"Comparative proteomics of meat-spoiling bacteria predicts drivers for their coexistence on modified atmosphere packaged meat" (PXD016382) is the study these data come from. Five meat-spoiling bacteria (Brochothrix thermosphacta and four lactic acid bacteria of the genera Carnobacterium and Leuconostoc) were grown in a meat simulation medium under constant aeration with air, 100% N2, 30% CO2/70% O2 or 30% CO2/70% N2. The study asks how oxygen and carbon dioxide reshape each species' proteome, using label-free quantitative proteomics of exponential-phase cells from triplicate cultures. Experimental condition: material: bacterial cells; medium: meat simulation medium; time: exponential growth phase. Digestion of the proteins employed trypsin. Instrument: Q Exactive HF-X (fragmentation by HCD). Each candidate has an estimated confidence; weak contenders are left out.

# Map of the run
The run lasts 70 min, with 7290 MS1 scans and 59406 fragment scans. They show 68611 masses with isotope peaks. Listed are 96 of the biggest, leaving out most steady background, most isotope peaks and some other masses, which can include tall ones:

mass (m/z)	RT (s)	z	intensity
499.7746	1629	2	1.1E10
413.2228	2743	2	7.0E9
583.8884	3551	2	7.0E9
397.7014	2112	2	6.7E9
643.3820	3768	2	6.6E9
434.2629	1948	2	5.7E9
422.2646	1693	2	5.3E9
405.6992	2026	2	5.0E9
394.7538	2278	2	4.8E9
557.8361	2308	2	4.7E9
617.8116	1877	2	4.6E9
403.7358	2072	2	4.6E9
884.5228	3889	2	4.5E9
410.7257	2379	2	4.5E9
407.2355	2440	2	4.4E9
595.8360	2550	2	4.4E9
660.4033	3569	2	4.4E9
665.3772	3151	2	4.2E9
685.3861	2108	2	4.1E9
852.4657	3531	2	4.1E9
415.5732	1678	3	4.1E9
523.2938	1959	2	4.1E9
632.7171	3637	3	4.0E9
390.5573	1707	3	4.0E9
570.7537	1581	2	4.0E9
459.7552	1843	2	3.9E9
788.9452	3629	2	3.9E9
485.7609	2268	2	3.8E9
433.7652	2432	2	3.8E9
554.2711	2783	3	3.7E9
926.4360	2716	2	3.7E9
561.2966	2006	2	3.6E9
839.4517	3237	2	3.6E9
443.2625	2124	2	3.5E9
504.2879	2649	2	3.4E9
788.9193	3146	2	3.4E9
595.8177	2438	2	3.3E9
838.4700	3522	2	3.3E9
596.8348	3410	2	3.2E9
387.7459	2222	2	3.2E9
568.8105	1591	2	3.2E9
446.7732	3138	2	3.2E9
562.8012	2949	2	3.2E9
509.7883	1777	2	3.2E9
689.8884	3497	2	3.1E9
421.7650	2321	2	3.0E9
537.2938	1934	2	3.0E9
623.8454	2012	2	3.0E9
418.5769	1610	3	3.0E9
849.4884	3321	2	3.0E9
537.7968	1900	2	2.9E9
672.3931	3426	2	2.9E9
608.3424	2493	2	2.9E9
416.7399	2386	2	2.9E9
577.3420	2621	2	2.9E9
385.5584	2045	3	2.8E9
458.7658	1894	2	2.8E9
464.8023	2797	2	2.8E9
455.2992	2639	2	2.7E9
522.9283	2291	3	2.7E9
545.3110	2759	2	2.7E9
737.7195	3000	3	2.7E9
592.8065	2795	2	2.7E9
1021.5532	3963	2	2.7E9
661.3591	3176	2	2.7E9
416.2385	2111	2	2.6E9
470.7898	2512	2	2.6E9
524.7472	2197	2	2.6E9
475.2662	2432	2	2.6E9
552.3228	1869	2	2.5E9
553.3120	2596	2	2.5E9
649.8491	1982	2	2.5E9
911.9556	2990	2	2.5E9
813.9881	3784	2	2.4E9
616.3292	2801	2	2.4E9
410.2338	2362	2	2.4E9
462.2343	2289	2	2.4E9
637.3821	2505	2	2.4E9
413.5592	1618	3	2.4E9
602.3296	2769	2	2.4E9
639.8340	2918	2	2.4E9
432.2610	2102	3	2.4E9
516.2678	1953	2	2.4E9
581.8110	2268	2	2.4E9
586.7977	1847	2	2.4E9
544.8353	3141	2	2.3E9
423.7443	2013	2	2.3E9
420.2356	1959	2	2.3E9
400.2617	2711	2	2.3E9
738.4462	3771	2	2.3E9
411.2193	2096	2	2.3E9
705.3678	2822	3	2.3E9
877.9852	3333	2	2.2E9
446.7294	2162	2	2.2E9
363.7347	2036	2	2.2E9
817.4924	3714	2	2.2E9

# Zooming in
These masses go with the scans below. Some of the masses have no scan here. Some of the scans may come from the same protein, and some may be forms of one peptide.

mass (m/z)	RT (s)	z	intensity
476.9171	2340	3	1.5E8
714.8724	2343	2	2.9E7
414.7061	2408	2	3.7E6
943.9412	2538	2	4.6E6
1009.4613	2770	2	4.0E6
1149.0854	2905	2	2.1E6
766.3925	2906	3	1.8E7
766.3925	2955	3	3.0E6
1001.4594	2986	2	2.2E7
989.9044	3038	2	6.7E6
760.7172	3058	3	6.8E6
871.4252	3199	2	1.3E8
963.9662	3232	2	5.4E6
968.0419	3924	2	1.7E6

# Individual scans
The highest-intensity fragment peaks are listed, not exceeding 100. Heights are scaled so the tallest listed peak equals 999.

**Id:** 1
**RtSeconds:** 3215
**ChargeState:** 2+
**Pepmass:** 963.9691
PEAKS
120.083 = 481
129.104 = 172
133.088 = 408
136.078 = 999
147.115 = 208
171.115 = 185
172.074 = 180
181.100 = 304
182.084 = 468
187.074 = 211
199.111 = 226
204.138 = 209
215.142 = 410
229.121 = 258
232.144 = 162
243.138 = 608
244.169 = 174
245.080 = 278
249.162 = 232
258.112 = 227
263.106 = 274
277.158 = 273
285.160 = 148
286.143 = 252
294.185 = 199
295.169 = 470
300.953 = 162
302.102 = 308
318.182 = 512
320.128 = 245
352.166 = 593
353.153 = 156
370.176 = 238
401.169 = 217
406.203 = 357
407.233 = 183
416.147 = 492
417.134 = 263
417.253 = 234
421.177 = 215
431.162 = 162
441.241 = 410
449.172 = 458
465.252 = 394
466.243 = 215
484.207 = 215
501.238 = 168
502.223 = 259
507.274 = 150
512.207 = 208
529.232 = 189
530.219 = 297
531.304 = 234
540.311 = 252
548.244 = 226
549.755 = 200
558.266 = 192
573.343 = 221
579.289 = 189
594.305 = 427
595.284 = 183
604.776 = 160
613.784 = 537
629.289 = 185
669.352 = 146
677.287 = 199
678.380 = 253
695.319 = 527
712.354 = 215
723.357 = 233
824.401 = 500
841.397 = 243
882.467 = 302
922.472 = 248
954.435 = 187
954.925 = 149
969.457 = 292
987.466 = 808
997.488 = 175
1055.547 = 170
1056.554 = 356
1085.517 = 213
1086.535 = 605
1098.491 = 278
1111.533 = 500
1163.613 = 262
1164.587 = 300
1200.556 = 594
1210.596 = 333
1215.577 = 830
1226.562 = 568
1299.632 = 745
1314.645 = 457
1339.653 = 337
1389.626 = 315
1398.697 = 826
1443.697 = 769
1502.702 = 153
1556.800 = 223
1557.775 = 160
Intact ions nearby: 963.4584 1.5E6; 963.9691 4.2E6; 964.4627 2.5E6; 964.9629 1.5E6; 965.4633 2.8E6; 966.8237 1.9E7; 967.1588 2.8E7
Fragment ions: 147.12 is y1; 244.17 is y2; 407.23 is y3; 579.29 is y5; 922.47 is y8; 1200.56 is y10; 1299.63 is y11; 1398.70 is y12; 245.08 is b2; 416.15 is b4; 529.23 is b5; 129.10 is y1-H2O; 512.21 is b5-NH3; 501.24 is a5; 136.08 is immonium Y
ID: DENGIVVDYTIEGDYPK
Estimated confidence: 0.98
Not ruled out: none

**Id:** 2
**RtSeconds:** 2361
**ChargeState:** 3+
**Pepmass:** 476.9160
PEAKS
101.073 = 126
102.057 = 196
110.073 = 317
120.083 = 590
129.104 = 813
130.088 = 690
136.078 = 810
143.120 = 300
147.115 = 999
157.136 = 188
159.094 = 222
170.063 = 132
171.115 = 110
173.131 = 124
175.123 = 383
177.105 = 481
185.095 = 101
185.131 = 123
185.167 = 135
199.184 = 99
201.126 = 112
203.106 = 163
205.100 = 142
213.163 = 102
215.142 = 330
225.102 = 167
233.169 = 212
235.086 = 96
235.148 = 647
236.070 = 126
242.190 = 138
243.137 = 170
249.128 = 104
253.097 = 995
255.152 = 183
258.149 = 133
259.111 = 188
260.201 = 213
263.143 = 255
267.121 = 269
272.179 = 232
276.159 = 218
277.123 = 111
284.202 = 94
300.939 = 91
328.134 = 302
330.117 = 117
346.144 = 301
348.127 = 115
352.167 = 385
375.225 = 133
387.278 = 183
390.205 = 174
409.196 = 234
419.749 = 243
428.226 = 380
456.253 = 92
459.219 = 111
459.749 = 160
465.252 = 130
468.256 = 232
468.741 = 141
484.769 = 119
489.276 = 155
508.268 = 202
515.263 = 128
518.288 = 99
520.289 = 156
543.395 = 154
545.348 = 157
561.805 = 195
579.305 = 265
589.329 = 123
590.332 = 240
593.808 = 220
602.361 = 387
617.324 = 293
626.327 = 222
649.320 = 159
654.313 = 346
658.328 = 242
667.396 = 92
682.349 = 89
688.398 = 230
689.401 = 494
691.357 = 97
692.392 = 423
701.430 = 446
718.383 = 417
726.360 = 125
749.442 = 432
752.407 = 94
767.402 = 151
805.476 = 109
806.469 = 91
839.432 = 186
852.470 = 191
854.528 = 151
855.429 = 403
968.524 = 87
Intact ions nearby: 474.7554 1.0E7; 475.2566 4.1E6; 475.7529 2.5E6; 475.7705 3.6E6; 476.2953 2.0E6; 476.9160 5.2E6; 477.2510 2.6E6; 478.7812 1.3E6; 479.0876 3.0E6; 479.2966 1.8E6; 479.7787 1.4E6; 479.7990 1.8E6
Fragment ions: 175.12 is y1; 387.28 is y3; 718.38 is y6; 428.23 is y7(2+); 968.52 is y8; 484.77 is y8(2+); 520.29 is y9(2+); 593.81 is y10(2+); 658.33 is y11(2+); 243.14 is b2; 561.81 is y10-CH4SO(2+); 626.33 is y11-CH4SO(2+); 649.32 is y11-H2O(2+); 215.14 is a2; 102.06 is immonium E; 110.07 is immonium H
ID: IEM(ox)ALHDTDVLR
Estimated confidence: 0.90
Not ruled out: none

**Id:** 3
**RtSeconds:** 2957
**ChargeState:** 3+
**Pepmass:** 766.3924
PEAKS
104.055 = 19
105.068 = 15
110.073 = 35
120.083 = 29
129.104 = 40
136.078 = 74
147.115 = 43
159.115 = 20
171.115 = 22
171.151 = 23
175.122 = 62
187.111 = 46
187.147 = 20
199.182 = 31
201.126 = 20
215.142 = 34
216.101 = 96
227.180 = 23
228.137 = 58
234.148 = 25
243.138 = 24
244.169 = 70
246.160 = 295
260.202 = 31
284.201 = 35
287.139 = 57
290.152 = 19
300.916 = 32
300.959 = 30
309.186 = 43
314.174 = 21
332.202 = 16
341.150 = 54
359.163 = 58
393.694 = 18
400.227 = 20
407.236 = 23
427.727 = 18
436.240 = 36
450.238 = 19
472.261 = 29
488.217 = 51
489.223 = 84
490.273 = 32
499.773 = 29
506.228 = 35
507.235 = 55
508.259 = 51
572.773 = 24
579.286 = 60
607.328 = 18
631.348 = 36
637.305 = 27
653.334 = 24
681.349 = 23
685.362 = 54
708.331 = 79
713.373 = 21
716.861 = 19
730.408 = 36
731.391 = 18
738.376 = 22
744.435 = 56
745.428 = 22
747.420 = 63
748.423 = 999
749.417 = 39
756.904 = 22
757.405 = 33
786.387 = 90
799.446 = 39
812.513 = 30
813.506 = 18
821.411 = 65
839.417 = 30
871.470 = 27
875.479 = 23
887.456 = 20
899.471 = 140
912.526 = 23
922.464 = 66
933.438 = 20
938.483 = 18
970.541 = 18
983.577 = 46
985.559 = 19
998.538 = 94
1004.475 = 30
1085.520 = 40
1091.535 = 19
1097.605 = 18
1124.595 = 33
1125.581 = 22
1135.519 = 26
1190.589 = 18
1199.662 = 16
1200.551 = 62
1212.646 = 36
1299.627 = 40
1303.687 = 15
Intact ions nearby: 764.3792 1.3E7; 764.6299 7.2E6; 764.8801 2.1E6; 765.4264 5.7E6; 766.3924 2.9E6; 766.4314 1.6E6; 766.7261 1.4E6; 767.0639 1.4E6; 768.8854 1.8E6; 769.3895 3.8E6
Compared with scan 1, the neutral mass is about 370.23 Da heavier. Shared peaks include scan 1's y1, y2, y3, y5, y8, y10 and y11. Moved by the same mass: scan 1's b4 to 786.39 (b7 here), b5 to 899.47 (b8 here).
Fragment ions: 147.12 is y1; 244.17 is y2; 407.24 is y3; 579.29 is y5; 708.33 is y6; 821.41 is y7; 922.46 is y8; 1085.52 is y9; 1200.55 is y10; 1299.63 is y11; 215.14 is b2; 786.39 is b7; 393.69 is b7(2+); 899.47 is b8; 450.24 is b8(2+); 998.54 is b9; 499.77 is b9(2+); 1097.61 is b10; 1212.65 is b11; 129.10 is y1-H2O; 187.15 is a2; 871.47 is a8; 970.54 is a9; 314.17 is int. VVD; 136.08 is immonium Y
ID: TIRDENGIVVDYTIEGDYPK
Estimated confidence: 0.99
Not ruled out: none

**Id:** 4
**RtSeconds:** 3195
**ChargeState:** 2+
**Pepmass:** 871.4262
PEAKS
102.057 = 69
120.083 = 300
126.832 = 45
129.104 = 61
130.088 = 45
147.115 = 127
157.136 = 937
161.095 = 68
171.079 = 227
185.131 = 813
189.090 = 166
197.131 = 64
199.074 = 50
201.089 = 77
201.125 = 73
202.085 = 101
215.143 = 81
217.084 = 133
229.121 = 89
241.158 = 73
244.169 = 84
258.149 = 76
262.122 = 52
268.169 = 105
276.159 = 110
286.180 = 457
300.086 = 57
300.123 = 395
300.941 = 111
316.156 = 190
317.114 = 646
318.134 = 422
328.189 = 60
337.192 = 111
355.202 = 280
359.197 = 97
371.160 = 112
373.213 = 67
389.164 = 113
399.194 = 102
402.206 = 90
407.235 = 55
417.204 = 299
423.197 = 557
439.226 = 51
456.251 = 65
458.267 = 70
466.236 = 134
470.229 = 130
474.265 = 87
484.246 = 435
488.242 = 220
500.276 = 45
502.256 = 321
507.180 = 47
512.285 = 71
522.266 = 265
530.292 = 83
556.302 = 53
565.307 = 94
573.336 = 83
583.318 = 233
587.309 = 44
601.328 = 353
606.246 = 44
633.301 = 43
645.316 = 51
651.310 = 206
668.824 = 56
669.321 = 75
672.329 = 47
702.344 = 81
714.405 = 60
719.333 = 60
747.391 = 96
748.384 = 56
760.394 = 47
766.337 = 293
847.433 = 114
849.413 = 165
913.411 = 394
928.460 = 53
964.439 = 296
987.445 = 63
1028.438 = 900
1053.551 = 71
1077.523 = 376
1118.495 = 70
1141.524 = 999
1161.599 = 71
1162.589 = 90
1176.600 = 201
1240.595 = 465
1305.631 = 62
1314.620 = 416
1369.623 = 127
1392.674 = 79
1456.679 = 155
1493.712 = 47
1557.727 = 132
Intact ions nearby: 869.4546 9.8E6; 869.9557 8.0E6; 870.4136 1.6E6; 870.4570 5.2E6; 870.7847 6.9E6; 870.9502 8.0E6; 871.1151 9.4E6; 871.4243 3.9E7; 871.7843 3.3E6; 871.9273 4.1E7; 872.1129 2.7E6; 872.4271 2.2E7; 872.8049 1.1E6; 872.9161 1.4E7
Fragment ions: 147.12 is y1; 276.16 is y2; 423.20 is y3; 522.27 is y4; 651.31 is y5; 766.34 is y6; 913.41 is y7; 1028.44 is y8; 1141.52 is y9; 1240.60 is y10; 1456.68 is y12; 1557.73 is y13; 185.13 is b2; 286.18 is b3; 373.21 is b4; 502.26 is b5; 601.33 is b6; 714.41 is b7; 129.10 is y1-H2O; 130.09 is y1-NH3; 258.15 is y2-H2O; 359.20 is y3-CH4SO; 458.27 is y4-CH4SO; 587.31 is y5-CH4SO; 633.30 is y5-H2O; 702.34 is y6-CH4SO; 849.41 is y7-CH4SO; 964.44 is y8-CH4SO; 1077.52 is y9-CH4SO; 1176.60 is y10-CH4SO; 1305.63 is y11-CH4SO; 1392.67 is y12-CH4SO; 1493.71 is y13-CH4SO; 268.17 is b3-H2O; 355.20 is b4-H2O; 484.25 is b5-H2O; 583.32 is b6-H2O; 157.14 is a2; 474.27 is a5; 573.34 is a6; 161.10 is int. TS-CO; 171.08 is int. TS-H2O; 189.09 is int. TS; 197.13 is int. IT-H2O; 199.07 is int. SE-H2O; 201.13 is int. EV-CO; 215.14 is int. IT; 217.08 is int. SE; 229.12 is int. EV; 300.12 is int. TSE-H2O; 316.16 is int. SEV; 318.13 is int. TSE; 328.19 is int. VLD; 417.20 is int. TSEV; 507.18 is int. DFDE; 102.06 is immonium E; 120.08 is immonium F
ID: AITSEVLDFDEVM(ox)EK
Estimated confidence: 0.99
Not ruled out: none

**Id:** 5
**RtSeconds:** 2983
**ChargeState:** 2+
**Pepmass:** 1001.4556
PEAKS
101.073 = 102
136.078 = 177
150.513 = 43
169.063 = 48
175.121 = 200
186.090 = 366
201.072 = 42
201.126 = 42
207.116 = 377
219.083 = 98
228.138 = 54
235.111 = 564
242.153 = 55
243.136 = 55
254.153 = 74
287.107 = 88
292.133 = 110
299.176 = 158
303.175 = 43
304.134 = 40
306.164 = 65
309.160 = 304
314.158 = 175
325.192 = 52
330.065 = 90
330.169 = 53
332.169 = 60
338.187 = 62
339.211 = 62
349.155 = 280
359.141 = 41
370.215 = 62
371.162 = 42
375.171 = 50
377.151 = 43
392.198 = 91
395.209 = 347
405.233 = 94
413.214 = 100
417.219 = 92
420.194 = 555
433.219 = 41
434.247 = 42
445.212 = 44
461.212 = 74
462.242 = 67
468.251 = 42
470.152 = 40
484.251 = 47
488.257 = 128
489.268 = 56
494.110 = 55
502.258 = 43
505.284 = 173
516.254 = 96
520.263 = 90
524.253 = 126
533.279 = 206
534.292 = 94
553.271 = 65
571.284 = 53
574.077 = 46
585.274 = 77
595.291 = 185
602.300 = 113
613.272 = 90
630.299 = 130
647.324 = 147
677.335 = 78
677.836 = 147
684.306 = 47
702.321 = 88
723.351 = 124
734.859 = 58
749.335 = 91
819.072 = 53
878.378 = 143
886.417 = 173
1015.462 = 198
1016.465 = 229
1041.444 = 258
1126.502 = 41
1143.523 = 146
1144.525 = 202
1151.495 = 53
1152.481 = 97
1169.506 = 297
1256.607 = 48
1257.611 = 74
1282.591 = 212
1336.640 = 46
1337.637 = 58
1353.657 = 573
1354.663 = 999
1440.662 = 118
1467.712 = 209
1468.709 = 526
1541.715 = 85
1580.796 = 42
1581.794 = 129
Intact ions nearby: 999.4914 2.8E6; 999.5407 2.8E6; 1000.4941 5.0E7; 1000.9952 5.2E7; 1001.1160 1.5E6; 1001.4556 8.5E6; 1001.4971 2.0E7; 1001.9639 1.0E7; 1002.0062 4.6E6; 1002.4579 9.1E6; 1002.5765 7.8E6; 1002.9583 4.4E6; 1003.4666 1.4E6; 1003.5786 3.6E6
Fragment ions: 175.12 is y1; 306.16 is y2; 405.23 is y3; 520.26 is y4; 749.34 is y6; 878.38 is y7; 1041.44 is y8; 1169.51 is y9; 1282.59 is y10; 1440.66 is y12; 1541.72 is y13; 219.08 is b2; 332.17 is b3; 461.21 is b4; 1151.50 is y9-H2O; 1152.48 is y9-NH3; 201.07 is b2-H2O; 314.16 is b3-H2O; 702.32 is b7-H2O; 433.22 is a4; 101.07 is immonium Q; 136.08 is immonium Y
ID: MSIETSAIQYENDDVMR
Estimated confidence: 0.90
Not ruled out: none

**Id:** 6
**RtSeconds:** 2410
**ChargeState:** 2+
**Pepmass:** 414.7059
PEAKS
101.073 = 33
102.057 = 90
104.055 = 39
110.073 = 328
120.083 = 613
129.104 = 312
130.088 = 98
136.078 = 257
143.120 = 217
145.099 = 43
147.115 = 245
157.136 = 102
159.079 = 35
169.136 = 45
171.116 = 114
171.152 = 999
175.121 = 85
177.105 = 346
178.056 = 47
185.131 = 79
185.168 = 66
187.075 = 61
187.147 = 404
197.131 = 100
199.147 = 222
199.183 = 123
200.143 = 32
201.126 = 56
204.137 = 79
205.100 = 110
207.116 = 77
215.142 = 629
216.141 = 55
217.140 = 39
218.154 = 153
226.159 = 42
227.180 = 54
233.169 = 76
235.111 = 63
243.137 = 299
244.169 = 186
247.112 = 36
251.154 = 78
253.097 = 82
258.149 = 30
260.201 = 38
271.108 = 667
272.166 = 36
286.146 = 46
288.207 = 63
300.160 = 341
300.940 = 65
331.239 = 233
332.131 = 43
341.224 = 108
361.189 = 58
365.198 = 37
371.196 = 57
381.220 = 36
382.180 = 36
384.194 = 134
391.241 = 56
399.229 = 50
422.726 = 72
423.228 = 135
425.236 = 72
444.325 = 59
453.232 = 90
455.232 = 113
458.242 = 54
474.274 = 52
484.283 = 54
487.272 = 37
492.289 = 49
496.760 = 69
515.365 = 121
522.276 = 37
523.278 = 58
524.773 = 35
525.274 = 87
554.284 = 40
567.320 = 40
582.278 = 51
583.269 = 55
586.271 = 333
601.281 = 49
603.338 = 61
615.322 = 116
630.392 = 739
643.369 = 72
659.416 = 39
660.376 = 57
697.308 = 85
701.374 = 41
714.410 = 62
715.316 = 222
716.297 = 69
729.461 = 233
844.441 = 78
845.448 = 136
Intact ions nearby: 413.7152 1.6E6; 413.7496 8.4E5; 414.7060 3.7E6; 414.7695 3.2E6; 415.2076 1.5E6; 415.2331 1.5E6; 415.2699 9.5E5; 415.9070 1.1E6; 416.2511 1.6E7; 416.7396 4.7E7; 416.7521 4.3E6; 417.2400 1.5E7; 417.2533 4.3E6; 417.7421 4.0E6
Fragment ions: 271.11 is y2; 384.19 is y3; 455.23 is y4; 586.27 is y5; 715.32 is y6; 243.14 is b2; 253.10 is y2-H2O; 697.31 is y6-H2O; 215.14 is a2; 332.13 is int. EMA; 453.23 is int. MALH; 102.06 is immonium E; 104.06 is immonium M; 110.07 is immonium H
ID: IEMALHD
Estimated confidence: 0.98
Not ruled out: none

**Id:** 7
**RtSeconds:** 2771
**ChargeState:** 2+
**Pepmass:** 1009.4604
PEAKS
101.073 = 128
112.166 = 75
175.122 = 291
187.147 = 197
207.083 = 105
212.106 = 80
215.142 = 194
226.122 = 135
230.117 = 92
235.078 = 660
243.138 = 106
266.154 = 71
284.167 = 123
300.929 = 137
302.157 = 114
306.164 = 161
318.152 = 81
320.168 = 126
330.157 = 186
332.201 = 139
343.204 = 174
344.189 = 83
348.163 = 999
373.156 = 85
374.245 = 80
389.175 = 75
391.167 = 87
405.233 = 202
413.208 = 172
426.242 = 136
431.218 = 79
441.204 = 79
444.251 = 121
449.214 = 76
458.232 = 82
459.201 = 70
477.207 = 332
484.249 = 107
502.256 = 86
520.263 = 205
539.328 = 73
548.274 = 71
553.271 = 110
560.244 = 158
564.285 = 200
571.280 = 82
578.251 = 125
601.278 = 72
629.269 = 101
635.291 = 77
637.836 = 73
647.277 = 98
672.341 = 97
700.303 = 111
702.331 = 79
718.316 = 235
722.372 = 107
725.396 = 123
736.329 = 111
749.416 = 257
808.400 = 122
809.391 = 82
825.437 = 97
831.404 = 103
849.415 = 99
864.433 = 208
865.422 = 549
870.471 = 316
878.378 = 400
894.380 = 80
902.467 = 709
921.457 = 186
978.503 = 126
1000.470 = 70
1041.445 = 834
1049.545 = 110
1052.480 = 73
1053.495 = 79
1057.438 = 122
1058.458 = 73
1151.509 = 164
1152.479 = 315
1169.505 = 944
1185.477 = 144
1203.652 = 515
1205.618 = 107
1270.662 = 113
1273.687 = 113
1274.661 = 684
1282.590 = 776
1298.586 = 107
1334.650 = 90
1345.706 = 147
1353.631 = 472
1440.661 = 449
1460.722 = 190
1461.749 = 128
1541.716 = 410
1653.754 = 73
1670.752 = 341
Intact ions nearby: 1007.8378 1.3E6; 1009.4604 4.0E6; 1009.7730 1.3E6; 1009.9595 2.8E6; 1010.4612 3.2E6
Relative to scan 5, this peptide measures about 16.01 Da heavier. Shared peaks include scan 5's y3, y4, y7, y8, y9, y10, y12 and y13.
Fragment ions: 175.12 is y1; 306.16 is y2; 405.23 is y3; 520.26 is y4; 635.29 is y5; 878.38 is y7; 1041.45 is y8; 1169.51 is y9; 1282.59 is y10; 1353.63 is y11; 1440.66 is y12; 1541.72 is y13; 1670.75 is y14; 235.08 is b2; 348.16 is b3; 477.21 is b4; 578.25 is b5; 736.33 is b7; 849.42 is b8; 502.26 is y4-H2O; 1152.48 is y9-NH3; 284.17 is b3-CH4SO; 413.21 is b4-CH4SO; 459.20 is b4-H2O; 560.24 is b5-H2O; 647.28 is b6-H2O; 718.32 is b7-H2O; 831.40 is b8-H2O; 207.08 is a2; 320.17 is a3; 449.21 is a4; 215.14 is int. IE-CO; 243.14 is int. IE; 344.19 is int. IET; 389.18 is int. ETSA; 431.22 is int. SIET; 101.07 is immonium Q
ID: M(ox)SIETSAIQYENDDVMR
Estimated confidence: 0.99
Not ruled out: none

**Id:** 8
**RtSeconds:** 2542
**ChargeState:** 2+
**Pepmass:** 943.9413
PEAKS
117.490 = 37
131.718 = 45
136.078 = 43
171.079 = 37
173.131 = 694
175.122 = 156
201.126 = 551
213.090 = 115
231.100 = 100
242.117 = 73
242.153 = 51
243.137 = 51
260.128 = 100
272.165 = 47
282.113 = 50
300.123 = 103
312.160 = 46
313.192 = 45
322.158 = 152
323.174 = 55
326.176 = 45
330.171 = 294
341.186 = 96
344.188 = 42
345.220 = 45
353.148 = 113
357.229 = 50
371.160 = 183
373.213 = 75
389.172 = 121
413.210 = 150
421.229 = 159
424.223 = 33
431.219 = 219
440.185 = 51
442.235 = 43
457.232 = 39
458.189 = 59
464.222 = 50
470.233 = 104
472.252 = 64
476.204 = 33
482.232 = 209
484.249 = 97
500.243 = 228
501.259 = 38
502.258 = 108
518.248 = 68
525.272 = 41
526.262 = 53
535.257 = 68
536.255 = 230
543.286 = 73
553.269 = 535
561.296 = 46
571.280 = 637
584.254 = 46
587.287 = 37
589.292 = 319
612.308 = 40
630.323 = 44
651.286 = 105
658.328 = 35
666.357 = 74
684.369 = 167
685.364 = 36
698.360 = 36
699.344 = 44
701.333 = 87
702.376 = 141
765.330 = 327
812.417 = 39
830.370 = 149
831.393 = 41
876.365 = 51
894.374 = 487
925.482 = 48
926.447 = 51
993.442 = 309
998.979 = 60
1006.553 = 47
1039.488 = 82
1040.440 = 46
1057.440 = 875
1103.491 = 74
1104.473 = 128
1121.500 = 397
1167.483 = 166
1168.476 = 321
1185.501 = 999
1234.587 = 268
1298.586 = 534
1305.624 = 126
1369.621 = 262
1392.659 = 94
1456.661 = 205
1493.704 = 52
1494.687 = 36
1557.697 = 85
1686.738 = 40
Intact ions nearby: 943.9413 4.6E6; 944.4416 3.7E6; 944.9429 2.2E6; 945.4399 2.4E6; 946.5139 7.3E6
Fragment ions: 175.12 is y1; 322.16 is y2; 421.23 is y3; 536.26 is y4; 651.29 is y5; 765.33 is y6; 894.37 is y7; 1057.44 is y8; 1185.50 is y9; 1298.59 is y10; 1369.62 is y11; 1456.66 is y12; 1557.70 is y13; 1686.74 is y14; 201.13 is b2; 330.17 is b3; 431.22 is b4; 518.25 is b5; 589.29 is b6; 702.38 is b7; 357.23 is y3-CH4SO; 587.29 is y5-CH4SO; 701.33 is y6-CH4SO; 830.37 is y7-CH4SO; 876.37 is y7-H2O; 993.44 is y8-CH4SO; 1121.50 is y9-CH4SO; 1167.48 is y9-H2O; 1168.48 is y9-NH3; 584.25 is y9-H2O(2+); 1234.59 is y10-CH4SO; 1305.62 is y11-CH4SO; 1392.66 is y12-CH4SO; 1493.70 is y13-CH4SO; 312.16 is b3-H2O; 413.21 is b4-H2O; 500.24 is b5-H2O; 571.28 is b6-H2O; 684.37 is b7-H2O; 173.13 is a2; 561.30 is a6; 213.09 is int. ET-H2O; 231.10 is int. ET; 242.12 is int. TSA-H2O; 242.15 is int. IQ; 243.14 is int. IE; 260.13 is int. TSA; 272.17 is int. SAI; 313.19 is int. AIQ; 326.18 is int. IET-H2O; 344.19 is int. IET; 373.21 is int. TSAI; 389.17 is int. ETSA; 136.08 is immonium Y
ID: SIETSAIQYENDDVM(ox)R
Estimated confidence: 0.99
Not ruled out: none

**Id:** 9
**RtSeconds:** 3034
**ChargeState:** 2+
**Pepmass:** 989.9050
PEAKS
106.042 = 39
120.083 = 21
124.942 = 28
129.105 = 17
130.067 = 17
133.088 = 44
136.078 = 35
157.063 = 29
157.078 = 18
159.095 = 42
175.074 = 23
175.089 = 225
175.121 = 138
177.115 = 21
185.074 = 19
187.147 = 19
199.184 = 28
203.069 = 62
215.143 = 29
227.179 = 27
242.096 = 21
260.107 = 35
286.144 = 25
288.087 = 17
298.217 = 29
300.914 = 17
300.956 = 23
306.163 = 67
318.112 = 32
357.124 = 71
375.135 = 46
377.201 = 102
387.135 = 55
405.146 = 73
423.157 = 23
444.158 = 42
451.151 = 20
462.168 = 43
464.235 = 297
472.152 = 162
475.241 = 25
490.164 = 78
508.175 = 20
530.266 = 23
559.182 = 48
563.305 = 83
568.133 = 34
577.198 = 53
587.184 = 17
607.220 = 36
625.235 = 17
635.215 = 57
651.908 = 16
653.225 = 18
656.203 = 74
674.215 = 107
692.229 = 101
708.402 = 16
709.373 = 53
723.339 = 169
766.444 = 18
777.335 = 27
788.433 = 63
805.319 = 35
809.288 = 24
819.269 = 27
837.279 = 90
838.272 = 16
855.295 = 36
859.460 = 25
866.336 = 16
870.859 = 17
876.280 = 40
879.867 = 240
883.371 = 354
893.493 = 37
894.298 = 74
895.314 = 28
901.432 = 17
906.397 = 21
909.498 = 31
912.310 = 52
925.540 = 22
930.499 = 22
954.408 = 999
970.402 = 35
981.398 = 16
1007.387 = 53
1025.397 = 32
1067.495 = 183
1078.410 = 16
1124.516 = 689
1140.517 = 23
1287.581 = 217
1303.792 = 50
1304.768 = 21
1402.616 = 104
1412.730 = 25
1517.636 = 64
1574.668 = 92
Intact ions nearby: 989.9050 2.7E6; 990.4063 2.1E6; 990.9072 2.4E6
Fragment ions: 175.12 is y1; 306.16 is y2; 377.20 is y3; 464.24 is y4; 563.31 is y5; 723.34 is y6; 883.37 is y7; 954.41 is y8; 1067.50 is y9; 1124.52 is y10; 1287.58 is y11; 1402.62 is y12; 1517.64 is y13; 1574.67 is y14; 203.07 is b2; 405.15 is b3; 462.17 is b4; 577.20 is b5; 692.23 is b6; 855.30 is b7; 912.31 is b8; 1025.40 is b9; 866.34 is y7-NH3; 879.87 is y15-H2O(2+); 387.14 is b3-H2O; 444.16 is b4-H2O; 559.18 is b5-H2O; 674.22 is b6-H2O; 837.28 is b7-H2O; 894.30 is b8-H2O; 1007.39 is b9-H2O; 175.07 is a2; 981.40 is parent-NH3(2+); 260.11 is int. W(ox)G; 288.09 is int. GDD; 318.11 is int. DW(ox); 375.14 is int. DW(ox)G; 451.15 is int. GDDY; 490.16 is int. DW(ox)GD; 136.08 is immonium Y; 159.10 is immonium W
ID: SDW(ox)GDDYGIAC(cam)C(cam)VSAMR
Estimated confidence: 0.90
Not ruled out: none

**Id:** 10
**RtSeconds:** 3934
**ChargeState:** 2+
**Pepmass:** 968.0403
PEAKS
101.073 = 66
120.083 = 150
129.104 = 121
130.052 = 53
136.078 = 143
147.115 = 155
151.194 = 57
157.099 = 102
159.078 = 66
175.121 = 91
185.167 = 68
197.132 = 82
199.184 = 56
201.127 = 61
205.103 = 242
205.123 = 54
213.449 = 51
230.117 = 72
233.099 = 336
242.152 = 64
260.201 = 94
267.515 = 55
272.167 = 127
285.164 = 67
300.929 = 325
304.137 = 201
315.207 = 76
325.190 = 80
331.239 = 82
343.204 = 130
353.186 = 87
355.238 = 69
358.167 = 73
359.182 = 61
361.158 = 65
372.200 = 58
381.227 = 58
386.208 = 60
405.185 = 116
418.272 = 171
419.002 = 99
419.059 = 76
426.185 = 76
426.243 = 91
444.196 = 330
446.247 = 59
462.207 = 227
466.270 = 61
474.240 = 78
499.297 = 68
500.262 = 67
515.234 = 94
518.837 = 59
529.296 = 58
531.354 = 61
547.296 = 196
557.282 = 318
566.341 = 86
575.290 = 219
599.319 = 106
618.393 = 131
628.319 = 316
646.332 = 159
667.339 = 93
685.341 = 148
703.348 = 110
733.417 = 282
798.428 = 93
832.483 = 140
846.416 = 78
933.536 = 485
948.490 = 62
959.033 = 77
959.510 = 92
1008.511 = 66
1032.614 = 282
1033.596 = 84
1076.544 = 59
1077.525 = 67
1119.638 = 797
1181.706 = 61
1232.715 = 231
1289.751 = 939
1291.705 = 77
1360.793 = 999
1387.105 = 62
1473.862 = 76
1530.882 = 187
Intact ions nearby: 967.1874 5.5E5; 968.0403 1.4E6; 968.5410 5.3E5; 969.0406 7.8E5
Fragment ions: 147.12 is y1; 260.20 is y2; 331.24 is y3; 418.27 is y4; 531.35 is y5; 618.39 is y6; 733.42 is y7; 832.48 is y8; 933.54 is y9; 1032.61 is y10; 1119.64 is y11; 1232.72 is y12; 1289.75 is y13; 1360.79 is y14; 1473.86 is y15; 1530.88 is y16; 233.10 is b2; 304.14 is b3; 405.19 is b4; 462.21 is b5; 575.29 is b6; 646.33 is b7; 703.35 is b8; 129.10 is y1-H2O; 444.20 is b5-H2O; 557.28 is b6-H2O; 628.32 is b7-H2O; 685.34 is b8-H2O; 798.43 is b9-H2O; 205.10 is a2; 547.30 is a6; 959.03 is parent-H2O(2+); 959.51 is parent-NH3(2+); 159.08 is int. TG; 201.13 is int. LS; 230.12 is int. ATG; 242.15 is int. GIA; 343.20 is int. ATGI; 355.24 is int. IAGL; 361.16 is int. MATG
ID: TMATGIAGLSVTVDSLSAIK
Estimated confidence: 0.99
Not ruled out: none

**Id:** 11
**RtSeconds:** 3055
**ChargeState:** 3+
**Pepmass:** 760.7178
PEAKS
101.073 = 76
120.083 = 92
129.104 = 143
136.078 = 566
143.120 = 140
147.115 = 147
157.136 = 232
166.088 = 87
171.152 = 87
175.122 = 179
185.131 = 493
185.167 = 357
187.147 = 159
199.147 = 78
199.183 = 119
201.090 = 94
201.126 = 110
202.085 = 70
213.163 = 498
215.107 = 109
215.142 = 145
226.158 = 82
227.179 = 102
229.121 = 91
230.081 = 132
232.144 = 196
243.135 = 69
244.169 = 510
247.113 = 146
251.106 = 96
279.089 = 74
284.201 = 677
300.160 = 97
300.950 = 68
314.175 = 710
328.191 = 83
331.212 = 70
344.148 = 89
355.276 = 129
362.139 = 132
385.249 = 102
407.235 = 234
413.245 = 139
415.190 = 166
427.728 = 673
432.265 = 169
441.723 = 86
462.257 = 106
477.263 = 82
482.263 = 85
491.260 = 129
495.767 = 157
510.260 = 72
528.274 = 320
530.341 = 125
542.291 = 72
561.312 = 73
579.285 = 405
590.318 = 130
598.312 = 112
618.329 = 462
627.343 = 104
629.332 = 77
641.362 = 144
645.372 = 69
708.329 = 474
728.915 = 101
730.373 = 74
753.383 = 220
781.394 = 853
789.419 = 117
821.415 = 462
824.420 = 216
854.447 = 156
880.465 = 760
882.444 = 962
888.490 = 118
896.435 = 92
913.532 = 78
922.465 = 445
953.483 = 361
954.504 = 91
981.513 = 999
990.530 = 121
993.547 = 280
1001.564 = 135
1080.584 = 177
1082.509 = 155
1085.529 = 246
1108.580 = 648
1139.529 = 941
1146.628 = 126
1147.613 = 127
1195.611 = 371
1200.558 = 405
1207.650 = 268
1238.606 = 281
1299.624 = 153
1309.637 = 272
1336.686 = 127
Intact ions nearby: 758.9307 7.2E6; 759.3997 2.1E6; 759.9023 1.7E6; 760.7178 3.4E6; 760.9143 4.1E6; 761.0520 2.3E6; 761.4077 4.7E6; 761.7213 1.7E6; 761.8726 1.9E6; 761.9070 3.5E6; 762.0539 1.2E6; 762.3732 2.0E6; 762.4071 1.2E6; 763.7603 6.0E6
Against scan 3, the neutral mass is about 17.02 Da lighter. The peaks in common include scan 3's y3, y5, y6, y7, y8, y9, y10 and y11. Shifted by that mass, divided by the ion's charge: scan 3's b8 to 882.44, b8(2+) to 441.72, b9 to 981.51, b9(2+) to 491.26, b10 to 1080.58.
Fragment ions: 147.12 is y1; 244.17 is y2; 407.24 is y3; 579.29 is y5; 708.33 is y6; 821.42 is y7; 922.47 is y8; 1085.53 is y9; 1200.56 is y10; 1299.62 is y11; 215.14 is b2; 882.44 is b8; 441.72 is b8(2+); 981.51 is b9; 491.26 is b9(2+); 1080.58 is b10; 1195.61 is b11; 598.31 is b11(2+); 730.37 is b13(2+); 129.10 is y1-H2O; 226.16 is y2-H2O; 187.15 is a2; 854.45 is a8; 300.16 is int. IEG; 314.18 is int. VVD; 415.19 is int. IEGD; 136.08 is immonium Y
ID: TIRDEN(-nh3)GIVVDYTIEGDYPK
Estimated confidence: 0.65
Not ruled out: none of these [0.35]

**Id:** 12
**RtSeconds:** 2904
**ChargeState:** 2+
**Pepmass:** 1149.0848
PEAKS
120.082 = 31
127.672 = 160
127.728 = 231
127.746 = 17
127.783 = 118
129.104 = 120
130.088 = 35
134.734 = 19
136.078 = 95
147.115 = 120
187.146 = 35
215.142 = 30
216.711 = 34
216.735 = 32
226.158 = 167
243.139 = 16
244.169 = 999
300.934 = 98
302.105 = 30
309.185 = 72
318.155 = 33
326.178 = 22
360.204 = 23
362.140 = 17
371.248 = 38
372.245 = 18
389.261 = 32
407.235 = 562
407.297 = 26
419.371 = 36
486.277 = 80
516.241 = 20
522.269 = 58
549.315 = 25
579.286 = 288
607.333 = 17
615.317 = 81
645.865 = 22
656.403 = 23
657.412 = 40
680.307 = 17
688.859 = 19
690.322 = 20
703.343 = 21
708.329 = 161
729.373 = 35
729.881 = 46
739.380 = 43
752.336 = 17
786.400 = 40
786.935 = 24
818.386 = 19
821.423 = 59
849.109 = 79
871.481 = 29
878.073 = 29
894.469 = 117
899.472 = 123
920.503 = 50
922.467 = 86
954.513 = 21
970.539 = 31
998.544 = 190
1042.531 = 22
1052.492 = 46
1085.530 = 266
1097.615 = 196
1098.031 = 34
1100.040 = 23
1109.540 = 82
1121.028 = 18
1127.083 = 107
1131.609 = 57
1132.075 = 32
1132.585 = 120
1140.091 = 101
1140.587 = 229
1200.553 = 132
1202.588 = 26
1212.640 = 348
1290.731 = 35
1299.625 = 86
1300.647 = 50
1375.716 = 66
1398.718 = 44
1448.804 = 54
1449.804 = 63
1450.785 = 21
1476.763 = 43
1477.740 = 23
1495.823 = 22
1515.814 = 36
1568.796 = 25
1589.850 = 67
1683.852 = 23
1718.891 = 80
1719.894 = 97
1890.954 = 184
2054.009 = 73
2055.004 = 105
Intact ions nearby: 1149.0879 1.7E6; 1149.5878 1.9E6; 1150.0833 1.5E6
Same neutral mass as scan 3, in a different charge state. Recurring here: that scan's y3, y5, y6, y7, y8, y9, y10 and y11.
Fragment ions: 147.12 is y1; 244.17 is y2; 407.24 is y3; 522.27 is y4; 579.29 is y5; 708.33 is y6; 821.42 is y7; 922.47 is y8; 1085.53 is y9; 1200.55 is y10; 1299.63 is y11; 1568.80 is y14; 215.14 is b2; 371.25 is b3; 486.28 is b4; 615.32 is b5; 729.37 is b6; 899.47 is b8; 998.54 is b9; 1097.62 is b10; 549.32 is b10(2+); 1212.64 is b11; 1375.72 is b12; 1476.76 is b13; 1589.85 is b14; 1718.89 is b15; 1890.95 is b17; 2054.01 is b18; 129.10 is y1-H2O; 130.09 is y1-NH3; 226.16 is y2-H2O; 690.32 is y6-H2O; 729.88 is b13-H2O(2+); 187.15 is a2; 871.48 is a8; 970.54 is a9; 1140.09 is parent-H2O(2+); 1140.59 is parent-NH3(2+); 243.14 is int. IE; 302.11 is int. EGD; 136.08 is immonium Y; 1719.89 is b15 13C; 2055.00 is b18 13C
ID: TIRDENGIVVDYTIEGDYPK
Estimated confidence: 0.99
Not ruled out: none

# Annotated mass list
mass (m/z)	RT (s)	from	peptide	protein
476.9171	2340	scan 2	IEM(ox)ALHDTDVLR	Formate acetyltransferase (A0A291KJ35)
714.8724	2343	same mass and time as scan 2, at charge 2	IEM(ox)ALHDTDVLR	Formate acetyltransferase (A0A291KJ35)
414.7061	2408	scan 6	IEMALHD	Formate acetyltransferase (A0A291KJ35)
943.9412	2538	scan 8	SIETSAIQYENDDVM(ox)R	Formate acetyltransferase (A0A291KJ35)
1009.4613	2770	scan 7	M(ox)SIETSAIQYENDDVMR	Formate acetyltransferase (A0A291KJ35)
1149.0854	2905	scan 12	TIRDENGIVVDYTIEGDYPK	Formate acetyltransferase (A0A291KJ35)
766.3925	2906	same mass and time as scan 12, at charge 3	TIRDENGIVVDYTIEGDYPK	Formate acetyltransferase (A0A291KJ35)
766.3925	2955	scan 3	TIRDENGIVVDYTIEGDYPK	Formate acetyltransferase (A0A291KJ35)
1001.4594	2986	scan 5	MSIETSAIQYENDDVMR	Formate acetyltransferase (A0A291KJ35)
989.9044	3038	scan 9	SDW(ox)GDDYGIAC(cam)C(cam)VSAMR	Formate acetyltransferase (A0A291KJ35)
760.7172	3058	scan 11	TIRDEN(-nh3)GIVVDYTIEGDYPK (uncertain)	Formate acetyltransferase (A0A291KJ35), if the peptide is right
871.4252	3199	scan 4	AITSEVLDFDEVM(ox)EK	Formate acetyltransferase (A0A291KJ35)
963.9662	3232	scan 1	DENGIVVDYTIEGDYPK	Formate acetyltransferase (A0A291KJ35)
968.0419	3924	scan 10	TMATGIAGLSVTVDSLSAIK	Formate acetyltransferase (A0A291KJ35)

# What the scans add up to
- Scans 1, 2, 3, 4, 5, 6, 7, 8, 9, 10 and 12: 9 peptides of Formate acetyltransferase (CNY62_04630, A0A291KJ35). These scans cover residues 387-420, 460-474, 505-536 and 542-561 of its 750 residues. Scan 11 may belong here too.